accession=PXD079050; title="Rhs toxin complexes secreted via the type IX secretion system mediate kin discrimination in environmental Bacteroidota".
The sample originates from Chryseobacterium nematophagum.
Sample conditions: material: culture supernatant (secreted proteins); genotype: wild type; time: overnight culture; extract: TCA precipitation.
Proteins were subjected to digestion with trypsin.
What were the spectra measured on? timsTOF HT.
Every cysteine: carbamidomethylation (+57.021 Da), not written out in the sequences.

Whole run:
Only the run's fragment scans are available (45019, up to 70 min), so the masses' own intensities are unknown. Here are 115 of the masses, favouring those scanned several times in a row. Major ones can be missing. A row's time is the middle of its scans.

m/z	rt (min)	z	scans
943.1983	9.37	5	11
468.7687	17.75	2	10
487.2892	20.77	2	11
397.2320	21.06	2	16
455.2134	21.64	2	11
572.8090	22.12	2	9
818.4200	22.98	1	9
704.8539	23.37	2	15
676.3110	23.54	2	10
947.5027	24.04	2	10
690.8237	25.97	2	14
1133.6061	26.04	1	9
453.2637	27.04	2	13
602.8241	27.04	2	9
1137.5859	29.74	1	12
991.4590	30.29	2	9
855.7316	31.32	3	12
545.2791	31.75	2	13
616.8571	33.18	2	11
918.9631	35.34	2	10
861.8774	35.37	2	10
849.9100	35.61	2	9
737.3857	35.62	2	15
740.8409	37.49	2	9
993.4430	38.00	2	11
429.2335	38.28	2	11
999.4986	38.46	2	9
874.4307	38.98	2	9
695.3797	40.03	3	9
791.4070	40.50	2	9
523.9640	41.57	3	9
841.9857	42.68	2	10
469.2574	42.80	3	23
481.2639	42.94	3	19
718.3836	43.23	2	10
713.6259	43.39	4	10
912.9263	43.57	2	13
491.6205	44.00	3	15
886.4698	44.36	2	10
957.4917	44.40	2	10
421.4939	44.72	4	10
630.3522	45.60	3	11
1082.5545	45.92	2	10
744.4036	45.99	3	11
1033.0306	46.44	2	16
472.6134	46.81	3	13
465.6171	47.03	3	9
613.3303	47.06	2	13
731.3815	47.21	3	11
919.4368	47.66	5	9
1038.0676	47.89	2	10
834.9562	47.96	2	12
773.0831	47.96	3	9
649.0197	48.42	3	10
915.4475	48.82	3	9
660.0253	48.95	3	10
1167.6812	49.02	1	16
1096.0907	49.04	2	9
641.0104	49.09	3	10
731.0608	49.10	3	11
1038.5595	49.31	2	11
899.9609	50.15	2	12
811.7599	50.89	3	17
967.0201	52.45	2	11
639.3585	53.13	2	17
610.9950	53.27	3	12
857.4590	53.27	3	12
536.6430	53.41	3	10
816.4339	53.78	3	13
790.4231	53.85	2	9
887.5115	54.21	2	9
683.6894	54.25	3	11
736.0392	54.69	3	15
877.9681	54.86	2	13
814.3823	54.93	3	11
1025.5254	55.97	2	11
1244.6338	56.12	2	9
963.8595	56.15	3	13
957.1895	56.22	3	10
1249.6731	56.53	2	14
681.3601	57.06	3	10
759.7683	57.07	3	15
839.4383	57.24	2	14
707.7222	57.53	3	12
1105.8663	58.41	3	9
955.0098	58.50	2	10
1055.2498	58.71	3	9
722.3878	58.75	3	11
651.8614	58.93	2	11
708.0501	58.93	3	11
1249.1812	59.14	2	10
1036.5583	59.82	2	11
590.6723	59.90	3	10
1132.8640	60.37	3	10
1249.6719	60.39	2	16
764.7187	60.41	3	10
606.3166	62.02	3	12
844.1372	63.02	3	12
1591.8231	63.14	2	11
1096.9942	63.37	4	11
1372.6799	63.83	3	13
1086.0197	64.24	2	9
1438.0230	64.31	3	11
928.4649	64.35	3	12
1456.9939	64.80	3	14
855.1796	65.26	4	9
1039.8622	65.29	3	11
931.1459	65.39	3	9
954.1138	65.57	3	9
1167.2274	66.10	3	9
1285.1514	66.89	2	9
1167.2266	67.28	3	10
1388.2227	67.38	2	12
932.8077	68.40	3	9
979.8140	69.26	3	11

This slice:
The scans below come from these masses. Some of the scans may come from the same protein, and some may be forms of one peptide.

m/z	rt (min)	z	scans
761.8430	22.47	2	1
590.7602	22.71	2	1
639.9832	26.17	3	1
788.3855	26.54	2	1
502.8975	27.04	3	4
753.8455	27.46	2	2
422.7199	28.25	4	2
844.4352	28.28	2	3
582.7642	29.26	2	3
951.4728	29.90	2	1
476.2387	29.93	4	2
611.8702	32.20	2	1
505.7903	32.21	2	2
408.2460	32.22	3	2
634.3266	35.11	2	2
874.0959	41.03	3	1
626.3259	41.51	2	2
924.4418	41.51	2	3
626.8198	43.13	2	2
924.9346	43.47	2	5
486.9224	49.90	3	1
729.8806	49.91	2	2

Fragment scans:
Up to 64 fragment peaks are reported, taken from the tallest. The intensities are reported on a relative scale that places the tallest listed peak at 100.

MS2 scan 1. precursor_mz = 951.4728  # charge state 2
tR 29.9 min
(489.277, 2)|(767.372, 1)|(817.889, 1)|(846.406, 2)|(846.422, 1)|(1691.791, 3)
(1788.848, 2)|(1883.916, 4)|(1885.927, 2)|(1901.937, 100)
Annotation: {"489.277": "y4", "767.372": "y6", "817.889": "y13(2+)", "846.406": "y14(2+)", "1691.791": "y14", "1788.848": "y15", "1901.937": "precursor"}
Call: LPGKGWEHMVYDKADR (strong)
Source protein: RHS repeat-associated core domain-containing protein (D1632_15395, A0A3M7L9P9)

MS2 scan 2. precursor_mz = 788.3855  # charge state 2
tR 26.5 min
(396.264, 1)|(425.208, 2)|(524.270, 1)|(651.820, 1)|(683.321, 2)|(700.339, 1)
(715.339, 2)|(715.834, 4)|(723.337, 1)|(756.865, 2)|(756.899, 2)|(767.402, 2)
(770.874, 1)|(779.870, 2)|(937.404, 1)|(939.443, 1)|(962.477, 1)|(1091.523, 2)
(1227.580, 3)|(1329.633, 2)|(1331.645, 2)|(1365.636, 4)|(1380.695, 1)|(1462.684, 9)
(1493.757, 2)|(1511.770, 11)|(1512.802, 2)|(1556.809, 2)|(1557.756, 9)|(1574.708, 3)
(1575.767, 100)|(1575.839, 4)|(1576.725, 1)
Against scan 1, the neutral mass is about 326.17 Da lighter. Moved by the same mass, divided by the ion's charge: scan 1's y14 to 1365.636 (y11 here), y14(2+) to 683.321 (y11(2+) here), y15 to 1462.684 (y12 here).
Annotation: {"396.264": "b4", "425.208": "y3", "524.270": "y4", "683.321": "y11(2+)", "715.339": "b12(2+)", "723.337": "y12-NH3(2+)", "779.870": "precursor-NH3(2+)", "937.404": "y7", "1365.636": "y11", "1462.684": "y12", "1575.767": "precursor"}
Call: LPGKGWEHM(+15.99)VYDK (strong)
Source protein: RHS repeat-associated core domain-containing protein (D1632_15395, A0A3M7L9P9)

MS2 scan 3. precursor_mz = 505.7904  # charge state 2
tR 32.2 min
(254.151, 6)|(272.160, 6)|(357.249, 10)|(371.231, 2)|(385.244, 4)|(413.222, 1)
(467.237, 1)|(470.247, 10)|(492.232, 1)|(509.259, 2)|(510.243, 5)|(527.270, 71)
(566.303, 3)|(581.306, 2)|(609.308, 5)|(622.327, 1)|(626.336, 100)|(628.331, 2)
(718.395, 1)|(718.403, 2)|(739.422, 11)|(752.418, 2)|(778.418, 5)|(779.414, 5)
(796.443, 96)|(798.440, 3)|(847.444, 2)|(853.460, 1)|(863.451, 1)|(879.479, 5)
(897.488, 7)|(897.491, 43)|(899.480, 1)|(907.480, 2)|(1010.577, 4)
Annotation: {"254.151": "b3-H2O", "272.160": "b3", "357.249": "a4", "371.231": "int. TGIV", "385.244": "b4", "413.222": "y3", "470.247": "y4", "509.259": "y5-H2O", "510.243": "y5-NH3", "527.270": "y5", "609.308": "y6-NH3", "626.336": "y6", "739.422": "y7", "779.414": "y8-NH3", "796.443": "y8", "879.479": "y9-H2O", "897.491": "y9", "1010.577": "precursor"}
Call: ITGIVGGTHR (very strong)
Source protein: RHS repeat-associated core domain-containing protein (D1632_15395, A0A3M7L9P9)

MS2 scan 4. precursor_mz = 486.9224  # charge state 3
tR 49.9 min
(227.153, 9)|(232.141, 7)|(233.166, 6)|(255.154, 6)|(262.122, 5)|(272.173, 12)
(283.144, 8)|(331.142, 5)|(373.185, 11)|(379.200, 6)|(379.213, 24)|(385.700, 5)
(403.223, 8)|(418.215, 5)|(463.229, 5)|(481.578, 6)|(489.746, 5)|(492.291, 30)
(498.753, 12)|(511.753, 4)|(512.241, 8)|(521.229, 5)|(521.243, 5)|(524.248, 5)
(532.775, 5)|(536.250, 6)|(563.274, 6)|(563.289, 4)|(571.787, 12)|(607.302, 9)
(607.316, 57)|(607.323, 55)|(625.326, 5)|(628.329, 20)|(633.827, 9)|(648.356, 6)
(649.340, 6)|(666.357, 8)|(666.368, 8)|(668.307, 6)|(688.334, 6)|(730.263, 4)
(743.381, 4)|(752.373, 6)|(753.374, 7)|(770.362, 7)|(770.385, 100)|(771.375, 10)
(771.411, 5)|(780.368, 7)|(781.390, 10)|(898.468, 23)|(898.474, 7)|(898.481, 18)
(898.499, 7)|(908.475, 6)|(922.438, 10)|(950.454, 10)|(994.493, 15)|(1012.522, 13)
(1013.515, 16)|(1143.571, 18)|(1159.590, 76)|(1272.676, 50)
Annotation: {"232.141": "y2", "272.173": "a2", "379.213": "y3", "385.700": "y6(2+)", "418.215": "b6-NH3(2+)", "492.291": "y4", "571.787": "y9-NH3(2+)", "607.316": "y5", "628.329": "y10-NH3(2+)", "633.827": "b10-H2O(2+)", "752.373": "y6-H2O", "770.385": "y6", "898.481": "y7", "1012.522": "y8", "1159.590": "y9", "1272.676": "y10"}
Call: WLFNKYDLFGR (very strong)
Source protein: RHS repeat-associated core domain-containing protein (D1632_15395, A0A3M7L9P9)

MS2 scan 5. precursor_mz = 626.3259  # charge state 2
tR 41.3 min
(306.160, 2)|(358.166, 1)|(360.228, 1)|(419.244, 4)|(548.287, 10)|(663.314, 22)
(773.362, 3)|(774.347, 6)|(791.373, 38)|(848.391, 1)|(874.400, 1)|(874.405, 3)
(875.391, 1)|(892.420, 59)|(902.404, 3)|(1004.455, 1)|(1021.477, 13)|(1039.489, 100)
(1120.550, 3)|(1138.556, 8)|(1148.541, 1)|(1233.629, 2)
Annotation: {"306.160": "y2", "360.228": "b3", "419.244": "y3", "548.287": "y4", "663.314": "y5", "773.362": "y6-H2O", "774.347": "y6-NH3", "791.373": "y6", "874.405": "y7-H2O", "875.391": "y7-NH3", "892.420": "y7", "1021.477": "y8-H2O", "1039.489": "y8", "1120.550": "y9-H2O", "1138.556": "y9"}
Call: LVFTQDELMR (very strong)
Source protein: RHS repeat-associated core domain-containing protein (D1632_15395, A0A3M7L9P9)

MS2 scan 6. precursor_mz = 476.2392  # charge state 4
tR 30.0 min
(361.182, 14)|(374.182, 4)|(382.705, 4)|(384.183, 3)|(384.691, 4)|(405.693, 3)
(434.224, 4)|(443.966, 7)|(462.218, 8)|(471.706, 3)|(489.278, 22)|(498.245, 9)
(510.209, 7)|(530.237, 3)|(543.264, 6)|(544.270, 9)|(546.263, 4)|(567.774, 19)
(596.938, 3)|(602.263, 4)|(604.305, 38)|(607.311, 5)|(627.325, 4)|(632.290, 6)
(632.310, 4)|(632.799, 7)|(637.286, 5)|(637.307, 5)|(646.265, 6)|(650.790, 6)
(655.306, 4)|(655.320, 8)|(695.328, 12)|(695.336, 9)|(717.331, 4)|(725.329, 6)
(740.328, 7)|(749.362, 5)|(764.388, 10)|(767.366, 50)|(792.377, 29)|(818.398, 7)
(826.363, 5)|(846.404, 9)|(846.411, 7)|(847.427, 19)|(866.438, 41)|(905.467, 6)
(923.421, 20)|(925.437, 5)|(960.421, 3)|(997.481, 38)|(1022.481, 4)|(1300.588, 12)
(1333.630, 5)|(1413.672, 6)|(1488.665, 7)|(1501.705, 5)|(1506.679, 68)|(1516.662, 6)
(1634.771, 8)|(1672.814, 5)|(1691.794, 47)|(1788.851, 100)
The same neutral mass as scan 1, in a different charge state and at about the same time. Recurring here: that scan's y4, y6, y14, y14(2+) and y15.
Annotation: {"361.182": "y3", "384.183": "y6(2+)", "489.278": "y4", "510.209": "int. GWEH", "567.774": "y9(2+)", "604.305": "y5", "632.290": "y10(2+)", "655.320": "int. PGKGWE", "725.329": "y11(2+)", "749.362": "y6-H2O", "767.366": "y6", "846.404": "y14(2+)", "866.438": "y7", "905.467": "b8", "997.481": "y8", "1413.672": "b12", "1488.665": "y12-H2O", "1506.679": "y12", "1634.771": "y13", "1691.794": "y14", "1788.851": "y15"}
Call: LPGKGWEHMVYDKADR (very strong)
Source protein: RHS repeat-associated core domain-containing protein (D1632_15395, A0A3M7L9P9)

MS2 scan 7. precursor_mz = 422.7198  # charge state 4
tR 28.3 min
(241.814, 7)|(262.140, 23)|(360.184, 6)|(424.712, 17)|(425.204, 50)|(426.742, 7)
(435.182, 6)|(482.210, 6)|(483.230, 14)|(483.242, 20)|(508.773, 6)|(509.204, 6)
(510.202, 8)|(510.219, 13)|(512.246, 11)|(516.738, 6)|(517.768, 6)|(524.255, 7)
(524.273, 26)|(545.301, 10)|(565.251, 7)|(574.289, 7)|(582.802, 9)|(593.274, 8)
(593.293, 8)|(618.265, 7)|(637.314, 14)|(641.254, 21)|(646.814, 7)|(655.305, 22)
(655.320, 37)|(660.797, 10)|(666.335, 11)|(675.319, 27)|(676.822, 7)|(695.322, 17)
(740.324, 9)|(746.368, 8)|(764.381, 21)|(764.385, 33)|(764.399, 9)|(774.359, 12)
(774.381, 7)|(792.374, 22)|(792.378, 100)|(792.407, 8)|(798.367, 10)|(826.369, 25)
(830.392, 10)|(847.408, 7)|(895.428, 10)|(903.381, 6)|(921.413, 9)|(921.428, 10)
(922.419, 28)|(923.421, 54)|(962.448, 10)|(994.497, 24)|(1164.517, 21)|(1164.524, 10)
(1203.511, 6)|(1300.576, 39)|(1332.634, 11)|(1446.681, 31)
Annotation: {"262.140": "y2", "425.204": "y3", "508.773": "b9-NH3(2+)", "509.204": "int. MVYD", "524.273": "y4", "574.289": "b10-NH3(2+)", "582.802": "b10(2+)", "646.814": "y10(2+)", "655.305": "y5", "655.320": "int. PGKGWE", "675.319": "y11(2+)", "774.359": "y6-H2O", "792.374": "y6", "921.413": "y7", "1164.517": "y9", "1446.681": "y12"}
Call: KLPGKGWEHMVYDK (very strong)
Source protein: RHS repeat-associated core domain-containing protein (D1632_15395, A0A3M7L9P9)

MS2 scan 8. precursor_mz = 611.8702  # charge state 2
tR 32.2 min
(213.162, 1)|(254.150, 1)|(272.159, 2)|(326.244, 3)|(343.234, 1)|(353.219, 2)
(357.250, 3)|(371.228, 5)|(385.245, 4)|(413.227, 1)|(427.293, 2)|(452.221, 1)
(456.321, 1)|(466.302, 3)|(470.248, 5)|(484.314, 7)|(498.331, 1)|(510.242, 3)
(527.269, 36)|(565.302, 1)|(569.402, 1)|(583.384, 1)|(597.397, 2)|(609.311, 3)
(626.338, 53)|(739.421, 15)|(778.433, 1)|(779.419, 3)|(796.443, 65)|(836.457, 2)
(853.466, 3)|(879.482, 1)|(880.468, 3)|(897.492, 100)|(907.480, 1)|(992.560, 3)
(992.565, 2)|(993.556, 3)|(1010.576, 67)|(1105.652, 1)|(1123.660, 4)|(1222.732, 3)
Against scan 3, this peptide measures about 212.16 Da heavier. The peaks in common include that scan's y3, y4, y5, y6, y7, y8 and y9. Moved by the same mass: that scan's b3 to 484.314 (b5 here), b4 to 597.397 (b6 here).
Annotation: {"213.162": "b2", "254.150": "int. ITG-H2O", "272.159": "int. ITG", "326.244": "b3", "371.228": "int. TGIV", "385.245": "int. IITG", "413.227": "y3", "427.293": "b4", "456.321": "a5", "466.302": "b5-H2O", "470.248": "y4", "484.314": "b5", "510.242": "y5-NH3", "527.269": "y5", "569.402": "a6", "597.397": "b6", "609.311": "y6-NH3", "626.338": "y6", "739.421": "y7", "778.433": "y8-H2O", "779.419": "y8-NH3", "796.443": "y8", "879.482": "y9-H2O", "880.468": "y9-NH3", "897.492": "y9", "992.565": "y10-H2O", "993.556": "y10-NH3", "1010.576": "y10", "1105.652": "y11-H2O", "1123.660": "y11", "1222.732": "precursor"}
Call: VIITGIVGGTHR (very strong)
Source protein: RHS repeat-associated core domain-containing protein (D1632_15395, A0A3M7L9P9)

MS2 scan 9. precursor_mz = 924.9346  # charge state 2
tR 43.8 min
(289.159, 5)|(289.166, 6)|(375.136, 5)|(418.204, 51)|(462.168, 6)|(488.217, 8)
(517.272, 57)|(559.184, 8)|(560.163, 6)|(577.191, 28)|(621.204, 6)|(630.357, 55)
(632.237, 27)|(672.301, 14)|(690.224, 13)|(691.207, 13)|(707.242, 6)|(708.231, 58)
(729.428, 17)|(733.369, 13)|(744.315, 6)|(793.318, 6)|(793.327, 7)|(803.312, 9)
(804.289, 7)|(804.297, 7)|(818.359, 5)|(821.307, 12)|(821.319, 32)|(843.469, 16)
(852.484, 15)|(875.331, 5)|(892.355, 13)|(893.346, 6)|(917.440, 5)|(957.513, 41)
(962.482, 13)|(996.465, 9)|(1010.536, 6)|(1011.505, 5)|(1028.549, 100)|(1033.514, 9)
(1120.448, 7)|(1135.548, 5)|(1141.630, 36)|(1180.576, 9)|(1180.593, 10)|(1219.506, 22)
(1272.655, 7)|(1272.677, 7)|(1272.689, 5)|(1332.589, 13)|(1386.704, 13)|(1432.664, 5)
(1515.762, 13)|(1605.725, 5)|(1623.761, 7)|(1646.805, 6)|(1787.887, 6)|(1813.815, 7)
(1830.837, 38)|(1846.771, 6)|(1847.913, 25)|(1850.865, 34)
Annotation: {"289.159": "y2", "375.136": "int. MQ(+0.98)N", "418.204": "y3", "488.217": "int. Q(+0.98)NMI", "517.272": "y4", "559.184": "b5-H2O", "560.163": "b5-NH3", "577.191": "b5", "630.357": "y5", "690.224": "b6-H2O", "691.207": "b6-NH3", "708.231": "b6", "729.428": "y6", "793.318": "a7", "803.312": "b7-H2O", "804.289": "b7-NH3", "821.319": "b7", "843.469": "y7", "875.331": "b8-NH3", "892.355": "b8", "957.513": "y8", "1010.536": "y9-H2O", "1028.549": "y9", "1120.448": "b10", "1141.630": "y10", "1219.506": "b11", "1272.677": "y11", "1332.589": "b12", "1386.704": "y12", "1515.762": "y13", "1646.805": "y14"}
Call: SDMQ(+0.98)NMIANNVIVENR (strong)
Source protein: RHS repeat-associated core domain-containing protein (D1632_15395, A0A3M7L9P9)

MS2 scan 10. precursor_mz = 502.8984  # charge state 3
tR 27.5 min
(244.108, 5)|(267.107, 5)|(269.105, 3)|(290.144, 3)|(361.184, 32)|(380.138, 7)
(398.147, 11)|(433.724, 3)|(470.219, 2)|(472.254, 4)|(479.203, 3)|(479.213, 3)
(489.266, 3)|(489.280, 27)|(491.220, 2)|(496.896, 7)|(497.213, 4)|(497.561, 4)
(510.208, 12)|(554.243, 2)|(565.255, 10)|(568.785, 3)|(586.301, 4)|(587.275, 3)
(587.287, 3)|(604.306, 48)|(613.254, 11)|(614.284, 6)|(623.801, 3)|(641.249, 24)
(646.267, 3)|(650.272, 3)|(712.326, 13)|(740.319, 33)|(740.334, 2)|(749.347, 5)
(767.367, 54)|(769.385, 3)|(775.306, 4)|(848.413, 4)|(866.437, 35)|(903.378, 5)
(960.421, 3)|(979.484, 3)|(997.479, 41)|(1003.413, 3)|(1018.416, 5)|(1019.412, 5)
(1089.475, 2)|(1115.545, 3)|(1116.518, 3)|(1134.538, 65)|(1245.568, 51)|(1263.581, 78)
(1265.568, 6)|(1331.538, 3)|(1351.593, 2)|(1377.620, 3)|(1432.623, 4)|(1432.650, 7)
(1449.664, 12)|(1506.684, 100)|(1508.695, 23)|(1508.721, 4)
Compared with scan 6, this peptide measures about 395.25 Da lighter. Shared peaks include scan 6's y3, y4, y5, y6, y7 and y8. Shifted by that mass: scan 6's b8 to 510.208 (b4 here), b12 to 1018.416 (b8 here).
Annotation: {"244.108": "b2", "267.107": "int. EH", "269.105": "int. HM", "290.144": "y2", "361.184": "y3", "380.138": "int. EHM-H2O", "398.147": "int. EHM", "433.724": "y7(2+)", "472.254": "y4-NH3", "489.280": "y4", "496.896": "precursor-H2O(3+)", "510.208": "b4", "586.301": "y5-H2O", "587.275": "y5-NH3", "604.306": "y5", "613.254": "a5", "641.249": "b5", "712.326": "a6", "740.319": "b6", "749.347": "y6-H2O", "767.367": "y6", "848.413": "y7-H2O", "866.437": "y7", "903.378": "b7", "979.484": "y8-H2O", "997.479": "y8", "1018.416": "b8", "1019.412": "b8 M+1", "1116.518": "y9-H2O", "1134.538": "y9", "1245.568": "y10-H2O", "1263.581": "y10", "1432.623": "y11-NH3", "1449.664": "y11", "1506.684": "precursor"}
Call: GWEHMVYDKADR (very strong)
Source protein: RHS repeat-associated core domain-containing protein (D1632_15395, A0A3M7L9P9)

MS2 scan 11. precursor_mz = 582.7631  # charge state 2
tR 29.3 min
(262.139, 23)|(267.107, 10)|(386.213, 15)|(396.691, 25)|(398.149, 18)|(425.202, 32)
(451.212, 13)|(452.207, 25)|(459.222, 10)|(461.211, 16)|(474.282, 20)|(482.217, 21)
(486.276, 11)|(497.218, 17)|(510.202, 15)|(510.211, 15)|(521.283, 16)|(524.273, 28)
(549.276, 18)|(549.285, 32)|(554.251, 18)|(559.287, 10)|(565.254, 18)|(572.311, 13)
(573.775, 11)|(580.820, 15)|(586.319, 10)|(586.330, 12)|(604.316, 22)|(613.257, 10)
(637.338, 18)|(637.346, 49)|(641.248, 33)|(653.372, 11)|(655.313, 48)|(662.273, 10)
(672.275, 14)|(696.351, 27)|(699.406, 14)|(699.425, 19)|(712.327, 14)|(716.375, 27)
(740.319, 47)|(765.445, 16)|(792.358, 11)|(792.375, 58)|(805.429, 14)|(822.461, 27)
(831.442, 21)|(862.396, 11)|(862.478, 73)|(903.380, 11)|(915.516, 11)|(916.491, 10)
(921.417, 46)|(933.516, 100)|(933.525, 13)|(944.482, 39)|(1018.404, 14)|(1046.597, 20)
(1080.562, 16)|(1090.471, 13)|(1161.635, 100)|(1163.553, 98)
Relative to scan 10, the neutral mass is about 342.16 Da lighter. Shared peaks include that scan's b4, b5, b6, b7 and b8. Shifted by that mass: that scan's y5 to 262.139 (y2 here), y6 to 425.202 (y3 here), y7 to 524.273 (y4 here), y8 to 655.313 (y5 here), y9 to 792.375 (y6 here).
Annotation: {"262.139": "y2", "396.691": "y6(2+)", "398.149": "int. EHM", "425.202": "y3", "452.207": "y7-H2O(2+)", "461.211": "y7(2+)", "482.217": "a4", "497.218": "int. EHMV", "510.211": "b4", "524.273": "y4", "554.251": "y8(2+)", "613.257": "a5", "641.248": "b5", "655.313": "y5", "712.327": "a6", "740.319": "b6", "792.375": "y6", "903.380": "b7", "921.417": "y7", "1018.404": "b8", "1090.471": "y8-NH3"}
Call: GWEHMVYDK (very strong)
Source protein: RHS repeat-associated core domain-containing protein (D1632_15395, A0A3M7L9P9)

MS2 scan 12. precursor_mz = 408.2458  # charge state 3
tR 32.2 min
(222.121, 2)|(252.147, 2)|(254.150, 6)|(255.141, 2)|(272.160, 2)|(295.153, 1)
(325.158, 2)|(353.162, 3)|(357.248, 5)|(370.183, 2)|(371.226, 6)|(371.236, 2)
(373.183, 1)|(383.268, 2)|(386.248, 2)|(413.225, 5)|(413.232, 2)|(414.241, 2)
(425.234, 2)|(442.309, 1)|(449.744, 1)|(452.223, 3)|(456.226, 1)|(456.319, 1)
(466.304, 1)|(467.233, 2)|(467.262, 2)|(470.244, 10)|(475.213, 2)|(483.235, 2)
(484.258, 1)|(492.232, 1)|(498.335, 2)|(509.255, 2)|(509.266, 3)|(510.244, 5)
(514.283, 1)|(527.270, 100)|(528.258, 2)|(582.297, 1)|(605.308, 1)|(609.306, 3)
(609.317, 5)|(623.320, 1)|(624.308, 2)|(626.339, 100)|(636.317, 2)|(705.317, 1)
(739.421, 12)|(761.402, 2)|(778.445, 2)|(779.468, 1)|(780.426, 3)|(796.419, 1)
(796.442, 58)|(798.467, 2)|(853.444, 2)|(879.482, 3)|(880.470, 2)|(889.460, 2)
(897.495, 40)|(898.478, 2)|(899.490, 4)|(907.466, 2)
The same neutral mass as scan 8, in a different charge state and at about the same time. Recurring here: that scan's y3, y4, y5, y6, y7, y8 and y9.
Annotation: {"254.150": "int. ITG-H2O", "272.160": "int. ITG", "295.153": "y2-NH3", "371.226": "int. TGIV", "413.225": "y3", "466.304": "b5-H2O", "470.244": "y4", "509.255": "y5-H2O", "510.244": "y5-NH3", "527.270": "y5", "609.306": "y6-NH3", "626.339": "y6", "739.421": "y7", "796.442": "y8", "879.482": "y9-H2O", "880.470": "y9-NH3", "897.495": "y9"}
Call: VIITGIVGGTHR (very strong)
Source protein: RHS repeat-associated core domain-containing protein (D1632_15395, A0A3M7L9P9)

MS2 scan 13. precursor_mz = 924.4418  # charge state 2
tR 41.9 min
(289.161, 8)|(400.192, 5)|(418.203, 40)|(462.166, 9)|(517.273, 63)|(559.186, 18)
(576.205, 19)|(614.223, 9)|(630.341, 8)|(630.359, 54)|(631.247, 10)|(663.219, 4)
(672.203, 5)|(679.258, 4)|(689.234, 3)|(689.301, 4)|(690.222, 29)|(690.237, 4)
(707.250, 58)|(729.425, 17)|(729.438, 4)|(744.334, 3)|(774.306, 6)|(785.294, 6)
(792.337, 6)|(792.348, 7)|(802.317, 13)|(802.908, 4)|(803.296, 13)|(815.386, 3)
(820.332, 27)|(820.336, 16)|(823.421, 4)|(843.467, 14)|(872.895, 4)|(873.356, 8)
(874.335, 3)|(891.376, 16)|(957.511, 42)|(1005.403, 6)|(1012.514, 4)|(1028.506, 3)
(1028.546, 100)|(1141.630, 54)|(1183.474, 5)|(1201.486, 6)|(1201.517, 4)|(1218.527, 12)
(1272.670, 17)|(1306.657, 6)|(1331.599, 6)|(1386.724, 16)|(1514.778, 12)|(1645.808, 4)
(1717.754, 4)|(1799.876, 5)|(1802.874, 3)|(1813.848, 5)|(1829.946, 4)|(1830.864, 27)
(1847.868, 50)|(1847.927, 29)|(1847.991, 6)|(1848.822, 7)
Against scan 9, this peptide measures about 0.99 Da lighter. Recurring here: scan 9's y5, y6, y7, y8, y9, y10, y11 and y12. Shifted by that mass: that scan's b5 to 576.205, b6 to 707.250, b7 to 820.332, b8 to 891.376, b11 to 1218.527.
Annotation: {"289.161": "y2", "400.192": "y3-H2O", "418.203": "y3", "462.166": "b4", "517.273": "y4", "559.186": "b5-NH3", "576.205": "b5", "630.359": "y5", "679.258": "a6", "689.234": "b6-H2O", "690.222": "b6-NH3", "707.250": "b6", "729.425": "y6", "792.337": "a7", "802.317": "b7-H2O", "803.296": "b7-NH3", "820.332": "b7", "823.421": "y14(2+)", "843.467": "y7", "873.356": "b8-H2O", "874.335": "b8-NH3", "891.376": "b8", "957.511": "y8", "1005.403": "b9", "1028.546": "y9", "1141.630": "y10", "1201.486": "b11-NH3", "1218.527": "b11", "1272.670": "y11", "1331.599": "b12", "1386.724": "y12", "1514.778": "y13", "1645.808": "y14", "1847.868": "precursor"}
Call: SDMQNMIANNVIVENR (very strong)
Source protein: RHS repeat-associated core domain-containing protein (D1632_15395, A0A3M7L9P9)

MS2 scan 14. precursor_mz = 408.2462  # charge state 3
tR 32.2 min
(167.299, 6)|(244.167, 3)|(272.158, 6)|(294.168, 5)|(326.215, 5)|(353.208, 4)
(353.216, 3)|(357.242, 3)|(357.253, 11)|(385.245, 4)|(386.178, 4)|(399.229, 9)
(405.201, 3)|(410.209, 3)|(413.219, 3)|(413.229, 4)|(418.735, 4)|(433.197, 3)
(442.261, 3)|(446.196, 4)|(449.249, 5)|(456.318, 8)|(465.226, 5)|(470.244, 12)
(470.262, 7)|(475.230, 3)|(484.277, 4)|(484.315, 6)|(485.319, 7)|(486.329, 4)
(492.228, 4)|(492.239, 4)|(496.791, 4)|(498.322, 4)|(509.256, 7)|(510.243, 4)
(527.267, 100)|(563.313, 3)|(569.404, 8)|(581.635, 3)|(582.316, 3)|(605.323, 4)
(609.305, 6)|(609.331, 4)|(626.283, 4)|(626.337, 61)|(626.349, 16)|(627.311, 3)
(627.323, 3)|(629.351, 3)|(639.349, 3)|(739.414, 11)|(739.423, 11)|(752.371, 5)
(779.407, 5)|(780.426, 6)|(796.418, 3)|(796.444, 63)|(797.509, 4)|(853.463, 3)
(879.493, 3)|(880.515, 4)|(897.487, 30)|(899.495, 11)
Same precursor as scan 12 and at about the same time. The peaks in common include that scan's y3, y4, y5, y6, y7, y8 and y9.
Annotation: {"272.158": "int. ITG", "294.168": "y2-H2O", "385.245": "int. IITG", "413.229": "y3", "449.249": "y9(2+)", "456.318": "a5", "470.244": "y4", "484.315": "b5", "496.791": "y10-H2O(2+)", "509.256": "y5-H2O", "510.243": "y5-NH3", "527.267": "y5", "609.305": "y6-NH3", "626.337": "y6", "739.423": "y7", "779.407": "y8-NH3", "796.444": "y8", "879.493": "y9-H2O", "897.487": "y9"}
Call: VIITGIVGGTHR (very strong)
Source protein: RHS repeat-associated core domain-containing protein (D1632_15395, A0A3M7L9P9)

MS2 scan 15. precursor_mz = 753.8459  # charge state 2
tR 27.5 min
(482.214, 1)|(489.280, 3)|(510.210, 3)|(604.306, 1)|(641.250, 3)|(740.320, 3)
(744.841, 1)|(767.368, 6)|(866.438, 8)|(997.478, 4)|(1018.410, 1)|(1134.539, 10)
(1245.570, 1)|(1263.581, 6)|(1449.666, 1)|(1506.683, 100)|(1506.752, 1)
The same neutral mass as scan 10, at another charge and at about the same time. Shared peaks include scan 10's y4, y5, y6, y7, y8, y9, y10 and y11.
Annotation: {"482.214": "a4", "489.280": "y4", "510.210": "b4", "604.306": "y5", "641.250": "b5", "740.320": "b6", "744.841": "precursor-H2O(2+)", "767.368": "y6", "866.438": "y7", "997.478": "y8", "1018.410": "b8", "1134.539": "y9", "1245.570": "y10-H2O", "1263.581": "y10", "1449.666": "y11", "1506.683": "precursor"}
Call: GWEHMVYDKADR (very strong)
Source protein: RHS repeat-associated core domain-containing protein (D1632_15395, A0A3M7L9P9)

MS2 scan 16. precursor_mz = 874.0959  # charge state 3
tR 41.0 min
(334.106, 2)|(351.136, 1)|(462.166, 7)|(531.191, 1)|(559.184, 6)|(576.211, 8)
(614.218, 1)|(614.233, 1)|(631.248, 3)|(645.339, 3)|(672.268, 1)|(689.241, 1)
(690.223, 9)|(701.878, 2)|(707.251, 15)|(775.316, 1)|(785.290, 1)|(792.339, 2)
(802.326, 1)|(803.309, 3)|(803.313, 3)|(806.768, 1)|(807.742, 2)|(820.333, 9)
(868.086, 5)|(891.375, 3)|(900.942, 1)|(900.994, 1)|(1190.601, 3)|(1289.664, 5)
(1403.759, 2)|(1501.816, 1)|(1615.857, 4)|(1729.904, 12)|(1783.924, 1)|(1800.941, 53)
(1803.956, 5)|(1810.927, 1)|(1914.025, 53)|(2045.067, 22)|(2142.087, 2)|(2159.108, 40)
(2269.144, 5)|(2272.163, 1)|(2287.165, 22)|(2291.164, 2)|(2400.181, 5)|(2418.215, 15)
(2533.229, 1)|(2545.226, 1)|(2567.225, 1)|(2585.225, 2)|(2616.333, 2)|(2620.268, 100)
Compared with scan 13, the neutral mass is about 772.40 Da heavier. Recurring here: that scan's b4, b5, b6, b7 and b8. Moved by the same mass: scan 13's y3 to 1190.601 (y10 here), y4 to 1289.664 (y11 here), y6 to 1501.816 (y13 here), y7 to 1615.857 (y14 here), y8 to 1729.904 (y15 here).
Annotation: {"334.106": "b3", "462.166": "b4", "559.184": "b5-NH3", "576.211": "b5", "645.339": "y11(2+)", "689.241": "b6-H2O", "690.223": "b6-NH3", "701.878": "y12(2+)", "707.251": "b6", "792.339": "a7", "802.326": "b7-H2O", "803.309": "b7-NH3", "820.333": "b7", "868.086": "precursor-H2O(3+)", "891.375": "b8", "1190.601": "y10", "1289.664": "y11", "1501.816": "y13", "1615.857": "y14", "1729.904": "y15", "1783.924": "y16-NH3", "1800.941": "y16", "1914.025": "y17", "2045.067": "y18", "2142.087": "y19-NH3", "2159.108": "y19", "2269.144": "y20-H2O", "2287.165": "y20", "2400.181": "y21-H2O", "2418.215": "y21", "2533.229": "y22", "2620.268": "precursor"}
Call: SDMQNMIANNVIVENRNPQGFTK (very strong)
Source protein: RHS repeat-associated core domain-containing protein (D1632_15395, A0A3M7L9P9)

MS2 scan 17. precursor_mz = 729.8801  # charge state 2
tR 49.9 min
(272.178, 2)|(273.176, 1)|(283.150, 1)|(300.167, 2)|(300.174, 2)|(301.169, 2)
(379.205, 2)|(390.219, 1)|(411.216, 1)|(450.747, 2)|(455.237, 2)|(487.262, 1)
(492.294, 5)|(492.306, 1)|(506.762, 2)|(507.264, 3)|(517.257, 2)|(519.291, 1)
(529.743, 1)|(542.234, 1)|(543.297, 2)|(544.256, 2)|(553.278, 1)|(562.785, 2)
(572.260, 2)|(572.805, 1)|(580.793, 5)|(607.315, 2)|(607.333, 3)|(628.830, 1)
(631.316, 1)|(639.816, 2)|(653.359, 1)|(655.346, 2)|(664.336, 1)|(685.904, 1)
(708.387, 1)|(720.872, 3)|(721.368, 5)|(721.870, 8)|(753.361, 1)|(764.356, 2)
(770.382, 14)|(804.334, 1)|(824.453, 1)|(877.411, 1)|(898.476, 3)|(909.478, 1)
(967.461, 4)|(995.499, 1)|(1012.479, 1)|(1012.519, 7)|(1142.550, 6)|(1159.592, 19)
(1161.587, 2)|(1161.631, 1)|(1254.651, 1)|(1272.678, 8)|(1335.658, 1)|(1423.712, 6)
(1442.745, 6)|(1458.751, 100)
The same neutral mass as scan 4, at another charge and at about the same time. Recurring here: that scan's y3, y4, y5, y6, y7, y8, y9 and y10.
Annotation: {"272.178": "a2", "300.174": "b2", "379.205": "y3", "492.294": "y4", "506.762": "y8(2+)", "544.256": "b4-NH3", "553.278": "int. FNKY", "607.315": "y5", "720.872": "precursor-H2O(2+)", "721.368": "precursor-NH3(2+)", "721.870": "precursor-NH3(2+) M+1", "753.361": "y6-NH3", "770.382": "y6", "898.476": "y7", "967.461": "b7", "995.499": "y8-NH3", "1012.519": "y8", "1142.550": "y9-NH3", "1159.592": "y9", "1254.651": "y10-H2O", "1272.678": "y10", "1458.751": "precursor"}
Call: WLFNKYDLFGR (very strong)
Source protein: RHS repeat-associated core domain-containing protein (D1632_15395, A0A3M7L9P9)

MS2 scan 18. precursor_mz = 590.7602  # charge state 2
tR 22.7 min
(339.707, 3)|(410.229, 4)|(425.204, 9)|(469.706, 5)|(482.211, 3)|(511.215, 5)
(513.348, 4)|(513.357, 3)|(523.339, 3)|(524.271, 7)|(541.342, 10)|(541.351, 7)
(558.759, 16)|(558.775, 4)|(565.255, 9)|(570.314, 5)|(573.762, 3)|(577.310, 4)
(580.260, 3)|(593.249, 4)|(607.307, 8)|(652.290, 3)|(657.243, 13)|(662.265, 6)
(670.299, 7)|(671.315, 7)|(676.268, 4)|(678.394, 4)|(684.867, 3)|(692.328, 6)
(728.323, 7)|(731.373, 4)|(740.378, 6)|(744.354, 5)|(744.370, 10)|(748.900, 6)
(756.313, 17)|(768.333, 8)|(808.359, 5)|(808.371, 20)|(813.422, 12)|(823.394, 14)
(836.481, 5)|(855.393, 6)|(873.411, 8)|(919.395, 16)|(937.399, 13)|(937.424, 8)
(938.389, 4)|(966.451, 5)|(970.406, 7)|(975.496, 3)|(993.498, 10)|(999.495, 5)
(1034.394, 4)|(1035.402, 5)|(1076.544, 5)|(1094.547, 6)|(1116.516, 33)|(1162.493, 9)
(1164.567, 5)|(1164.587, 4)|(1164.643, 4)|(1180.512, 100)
Compared with scan 11, this peptide measures about 15.99 Da heavier. The peaks in common include scan 11's y3 and y4. Shifted by that mass: scan 11's b5 to 657.243, b6 to 756.313, b7 to 919.395, b8 to 1034.394, y5 to 671.315.
Annotation: {"425.204": "y3", "524.271": "y4", "558.759": "precursor-CH4SO(2+)", "593.249": "b5-CH4SO", "607.307": "y5-CH4SO", "657.243": "b5", "671.315": "y5", "728.323": "a6", "744.370": "y6-CH4SO", "756.313": "b6", "808.371": "y6", "873.411": "y7-CH4SO", "919.395": "b7", "937.399": "y7", "970.406": "b8-CH4SO", "1034.394": "b8", "1035.402": "b8 M+1", "1180.512": "precursor"}
Call: GWEHM(+15.99)VYDK (very strong)
Source protein: RHS repeat-associated core domain-containing protein (D1632_15395, A0A3M7L9P9)
Looks chimeric with: RVVVSHTGIFRDEEK [z=3] - b5 541.342, y6 823.394, y8 993.498, y9 1094.547

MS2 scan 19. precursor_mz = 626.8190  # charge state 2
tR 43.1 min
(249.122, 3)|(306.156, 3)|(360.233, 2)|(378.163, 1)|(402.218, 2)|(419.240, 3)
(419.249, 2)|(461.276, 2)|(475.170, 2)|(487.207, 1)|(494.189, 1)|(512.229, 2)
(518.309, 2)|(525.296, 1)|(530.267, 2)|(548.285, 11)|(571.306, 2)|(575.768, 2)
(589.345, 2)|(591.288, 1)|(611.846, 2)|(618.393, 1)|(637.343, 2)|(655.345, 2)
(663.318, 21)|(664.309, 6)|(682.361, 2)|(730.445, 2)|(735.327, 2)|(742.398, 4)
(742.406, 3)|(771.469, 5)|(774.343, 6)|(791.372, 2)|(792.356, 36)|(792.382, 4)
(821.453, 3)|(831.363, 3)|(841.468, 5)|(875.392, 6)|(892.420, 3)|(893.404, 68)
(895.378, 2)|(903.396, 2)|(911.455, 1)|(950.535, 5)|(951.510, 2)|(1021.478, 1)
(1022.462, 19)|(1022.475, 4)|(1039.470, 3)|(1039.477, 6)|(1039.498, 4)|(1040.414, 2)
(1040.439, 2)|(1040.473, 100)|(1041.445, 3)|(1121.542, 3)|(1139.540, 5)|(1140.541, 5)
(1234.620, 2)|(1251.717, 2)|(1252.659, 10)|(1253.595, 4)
Compared with scan 5, the neutral mass is about 0.99 Da heavier. Recurring here: that scan's b3, y2, y3, y4 and y5. Moved by the same mass: that scan's y6 to 792.356, y7 to 893.404, y8 to 1040.473, y9 to 1139.540.
Annotation: {"249.122": "int. FT", "306.156": "y2", "360.233": "b3", "378.163": "int. FTQ(+0.98)", "402.218": "y3-NH3", "419.240": "y3", "461.276": "b4", "475.170": "int. TQ(+0.98)DE", "487.207": "int. Q(+0.98)DEL", "512.229": "y8-NH3(2+)", "548.285": "y4", "663.318": "y5", "774.343": "y6-H2O", "792.356": "y6", "875.392": "y7-H2O", "893.404": "y7", "1022.462": "y8-H2O", "1040.473": "y8", "1121.542": "y9-H2O", "1139.540": "y9", "1140.541": "y9 M+1"}
Call: LVFTQ(+0.98)DELMR (very strong)
Source protein: RHS repeat-associated core domain-containing protein (D1632_15395, A0A3M7L9P9)

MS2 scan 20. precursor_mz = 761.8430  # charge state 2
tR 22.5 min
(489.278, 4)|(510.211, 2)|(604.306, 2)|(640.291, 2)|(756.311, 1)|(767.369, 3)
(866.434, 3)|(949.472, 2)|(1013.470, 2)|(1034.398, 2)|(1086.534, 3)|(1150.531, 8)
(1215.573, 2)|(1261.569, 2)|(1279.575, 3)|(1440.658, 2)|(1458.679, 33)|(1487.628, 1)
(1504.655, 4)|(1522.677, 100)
Against scan 15, this peptide measures about 15.99 Da heavier. Shared peaks include that scan's b4, y4, y5, y6 and y7. Moved by the same mass: scan 15's b6 to 756.311, b8 to 1034.398, y8 to 1013.470, y9 to 1150.531, y10 to 1279.575.
Annotation: {"489.278": "y4", "510.211": "b4", "604.306": "y5", "640.291": "y10(2+)", "756.311": "b6", "767.369": "y6", "866.434": "y7", "949.472": "y8-CH4SO", "1013.470": "y8", "1034.398": "b8", "1086.534": "y9-CH4SO", "1150.531": "y9", "1215.573": "y10-CH4SO", "1261.569": "y10-H2O", "1279.575": "y10", "1522.677": "precursor"}
Call: GWEHM(+15.99)VYDKADR (very strong)
Source protein: RHS repeat-associated core domain-containing protein (D1632_15395, A0A3M7L9P9)

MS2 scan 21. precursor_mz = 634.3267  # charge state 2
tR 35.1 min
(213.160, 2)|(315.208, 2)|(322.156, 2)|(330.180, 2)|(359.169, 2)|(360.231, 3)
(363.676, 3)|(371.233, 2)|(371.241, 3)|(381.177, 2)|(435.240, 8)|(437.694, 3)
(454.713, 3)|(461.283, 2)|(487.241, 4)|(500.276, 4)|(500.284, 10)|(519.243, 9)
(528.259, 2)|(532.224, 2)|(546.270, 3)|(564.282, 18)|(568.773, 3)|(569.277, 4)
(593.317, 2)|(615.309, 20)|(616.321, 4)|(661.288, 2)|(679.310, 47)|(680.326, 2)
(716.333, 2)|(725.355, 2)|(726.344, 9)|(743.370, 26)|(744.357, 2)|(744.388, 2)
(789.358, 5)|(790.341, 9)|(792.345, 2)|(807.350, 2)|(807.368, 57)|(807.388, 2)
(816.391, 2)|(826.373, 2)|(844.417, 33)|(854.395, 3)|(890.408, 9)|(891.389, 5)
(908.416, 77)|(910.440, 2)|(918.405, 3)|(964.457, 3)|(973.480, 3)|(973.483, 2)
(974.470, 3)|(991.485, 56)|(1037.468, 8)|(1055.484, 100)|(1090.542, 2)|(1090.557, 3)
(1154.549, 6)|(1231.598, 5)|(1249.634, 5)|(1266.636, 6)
Against scan 5, the neutral mass is about 16.00 Da heavier. Recurring here: that scan's b3. Shifted by that mass: that scan's y2 to 322.156, y3 to 435.240, y4 to 564.282, y5 to 679.310, y6 to 807.368.
Annotation: {"213.160": "b2", "322.156": "y2", "360.231": "b3", "371.241": "y3-CH4SO", "435.240": "y3", "454.713": "y7(2+)", "500.284": "y4-CH4SO", "519.243": "y8-H2O(2+)", "546.270": "y4-H2O", "564.282": "y4", "568.773": "y9-H2O(2+)", "615.309": "y5-CH4SO", "679.310": "y5", "743.370": "y6-CH4SO", "789.358": "y6-H2O", "790.341": "y6-NH3", "807.368": "y6", "844.417": "y7-CH4SO", "890.408": "y7-H2O", "891.389": "y7-NH3", "908.416": "y7", "991.485": "y8-CH4SO", "1037.468": "y8-H2O", "1055.484": "y8", "1090.557": "y9-CH4SO", "1154.549": "y9"}
Call: LVFTQDELM(+15.99)R (very strong)
Source protein: RHS repeat-associated core domain-containing protein (D1632_15395, A0A3M7L9P9)

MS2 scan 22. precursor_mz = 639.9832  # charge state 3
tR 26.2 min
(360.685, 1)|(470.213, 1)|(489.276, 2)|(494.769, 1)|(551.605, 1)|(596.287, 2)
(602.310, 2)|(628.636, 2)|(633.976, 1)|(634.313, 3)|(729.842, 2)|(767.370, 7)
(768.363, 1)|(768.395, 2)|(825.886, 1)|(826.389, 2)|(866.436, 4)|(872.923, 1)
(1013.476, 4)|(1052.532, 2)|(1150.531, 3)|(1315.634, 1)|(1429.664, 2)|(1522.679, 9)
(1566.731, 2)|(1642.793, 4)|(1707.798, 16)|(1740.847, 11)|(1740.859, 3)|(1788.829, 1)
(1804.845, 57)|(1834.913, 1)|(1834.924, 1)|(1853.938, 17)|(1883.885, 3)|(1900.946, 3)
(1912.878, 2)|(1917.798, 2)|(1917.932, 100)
Against scan 1, this peptide measures about 16.00 Da heavier. Shared peaks include that scan's y4 and y6. Shifted by that mass, divided by the ion's charge: scan 1's y13(2+) to 825.886, y14 to 1707.798, y15 to 1804.845.
Annotation: {"489.276": "y4", "633.976": "precursor-H2O(3+)", "634.313": "precursor-NH3(3+)", "767.370": "y6", "768.395": "b7", "825.886": "y13(2+)", "826.389": "y13(2+) M+1", "866.436": "y7", "1013.476": "y8", "1150.531": "y9", "1429.664": "b12", "1522.679": "y12", "1707.798": "y14", "1740.847": "y15-CH4SO", "1804.845": "y15", "1917.932": "precursor"}
Call: LPGKGWEHM(+15.99)VYDKADR (very strong)
Source protein: RHS repeat-associated core domain-containing protein (D1632_15395, A0A3M7L9P9)

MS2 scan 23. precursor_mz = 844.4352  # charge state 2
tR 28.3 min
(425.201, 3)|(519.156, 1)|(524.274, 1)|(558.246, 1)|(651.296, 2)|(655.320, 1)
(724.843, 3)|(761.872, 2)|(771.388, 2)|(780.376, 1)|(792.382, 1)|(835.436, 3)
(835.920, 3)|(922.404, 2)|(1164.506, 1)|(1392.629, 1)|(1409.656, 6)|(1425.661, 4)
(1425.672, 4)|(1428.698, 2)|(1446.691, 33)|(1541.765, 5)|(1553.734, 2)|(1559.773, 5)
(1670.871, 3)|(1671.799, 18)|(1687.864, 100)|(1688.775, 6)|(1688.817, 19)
The same neutral mass as scan 7, in a different charge state and at about the same time. The peaks in common include scan 7's y3, y4, y5, y6, y9 and y12.
Annotation: {"425.201": "y3", "524.274": "y4", "655.320": "y5", "771.388": "b13(2+)", "780.376": "y13(2+)", "792.382": "y6", "835.436": "precursor-H2O(2+)", "835.920": "precursor-NH3(2+)", "1164.506": "y9", "1428.698": "y12-H2O", "1446.691": "y12", "1541.765": "b13", "1559.773": "y13", "1687.864": "precursor"}
Call: KLPGKGWEHMVYDK (very strong)
Source protein: RHS repeat-associated core domain-containing protein (D1632_15395, A0A3M7L9P9)

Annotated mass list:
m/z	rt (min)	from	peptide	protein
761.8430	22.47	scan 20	GWEHM(+15.99)VYDKADR	RHS repeat-associated core domain-containing protein (A0A3M7L9P9)
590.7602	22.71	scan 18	GWEHM(+15.99)VYDK	RHS repeat-associated core domain-containing protein (A0A3M7L9P9)
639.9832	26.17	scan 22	LPGKGWEHM(+15.99)VYDKADR	RHS repeat-associated core domain-containing protein (A0A3M7L9P9)
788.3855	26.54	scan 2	LPGKGWEHM(+15.99)VYDK	RHS repeat-associated core domain-containing protein (A0A3M7L9P9)
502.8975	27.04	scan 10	GWEHMVYDKADR	RHS repeat-associated core domain-containing protein (A0A3M7L9P9)
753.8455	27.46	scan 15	GWEHMVYDKADR	RHS repeat-associated core domain-containing protein (A0A3M7L9P9)
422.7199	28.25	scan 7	KLPGKGWEHMVYDK	RHS repeat-associated core domain-containing protein (A0A3M7L9P9)
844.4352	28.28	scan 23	KLPGKGWEHMVYDK	RHS repeat-associated core domain-containing protein (A0A3M7L9P9)
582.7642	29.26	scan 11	GWEHMVYDK	RHS repeat-associated core domain-containing protein (A0A3M7L9P9)
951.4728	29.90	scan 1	LPGKGWEHMVYDKADR	RHS repeat-associated core domain-containing protein (A0A3M7L9P9)
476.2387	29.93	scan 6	LPGKGWEHMVYDKADR	RHS repeat-associated core domain-containing protein (A0A3M7L9P9)
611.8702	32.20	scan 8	VIITGIVGGTHR	RHS repeat-associated core domain-containing protein (A0A3M7L9P9)
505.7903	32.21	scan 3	ITGIVGGTHR	RHS repeat-associated core domain-containing protein (A0A3M7L9P9)
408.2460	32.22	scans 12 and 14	VIITGIVGGTHR	RHS repeat-associated core domain-containing protein (A0A3M7L9P9)
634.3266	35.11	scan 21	LVFTQDELM(+15.99)R	RHS repeat-associated core domain-containing protein (A0A3M7L9P9)
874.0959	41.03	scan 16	SDMQNMIANNVIVENRNPQGFTK	RHS repeat-associated core domain-containing protein (A0A3M7L9P9)
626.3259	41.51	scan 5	LVFTQDELMR	RHS repeat-associated core domain-containing protein (A0A3M7L9P9)
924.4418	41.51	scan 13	SDMQNMIANNVIVENR	RHS repeat-associated core domain-containing protein (A0A3M7L9P9)
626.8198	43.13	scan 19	LVFTQ(+0.98)DELMR	RHS repeat-associated core domain-containing protein (A0A3M7L9P9)
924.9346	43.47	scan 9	SDMQ(+0.98)NMIANNVIVENR	RHS repeat-associated core domain-containing protein (A0A3M7L9P9)
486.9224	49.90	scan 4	WLFNKYDLFGR	RHS repeat-associated core domain-containing protein (A0A3M7L9P9)
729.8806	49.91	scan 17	WLFNKYDLFGR	RHS repeat-associated core domain-containing protein (A0A3M7L9P9)

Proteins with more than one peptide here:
- Scans 1, 2, 3, 4, 5, 6, 7, 8, 9, 10, 11, 12, 13, 14, 15, 16, 17, 18, 19, 20, 21, 22 and 23: 11 peptides of RHS repeat-associated core domain-containing protein (D1632_15395, A0A3M7L9P9). These scans cover residues 277-303 and 308-353 of its 1097 residues.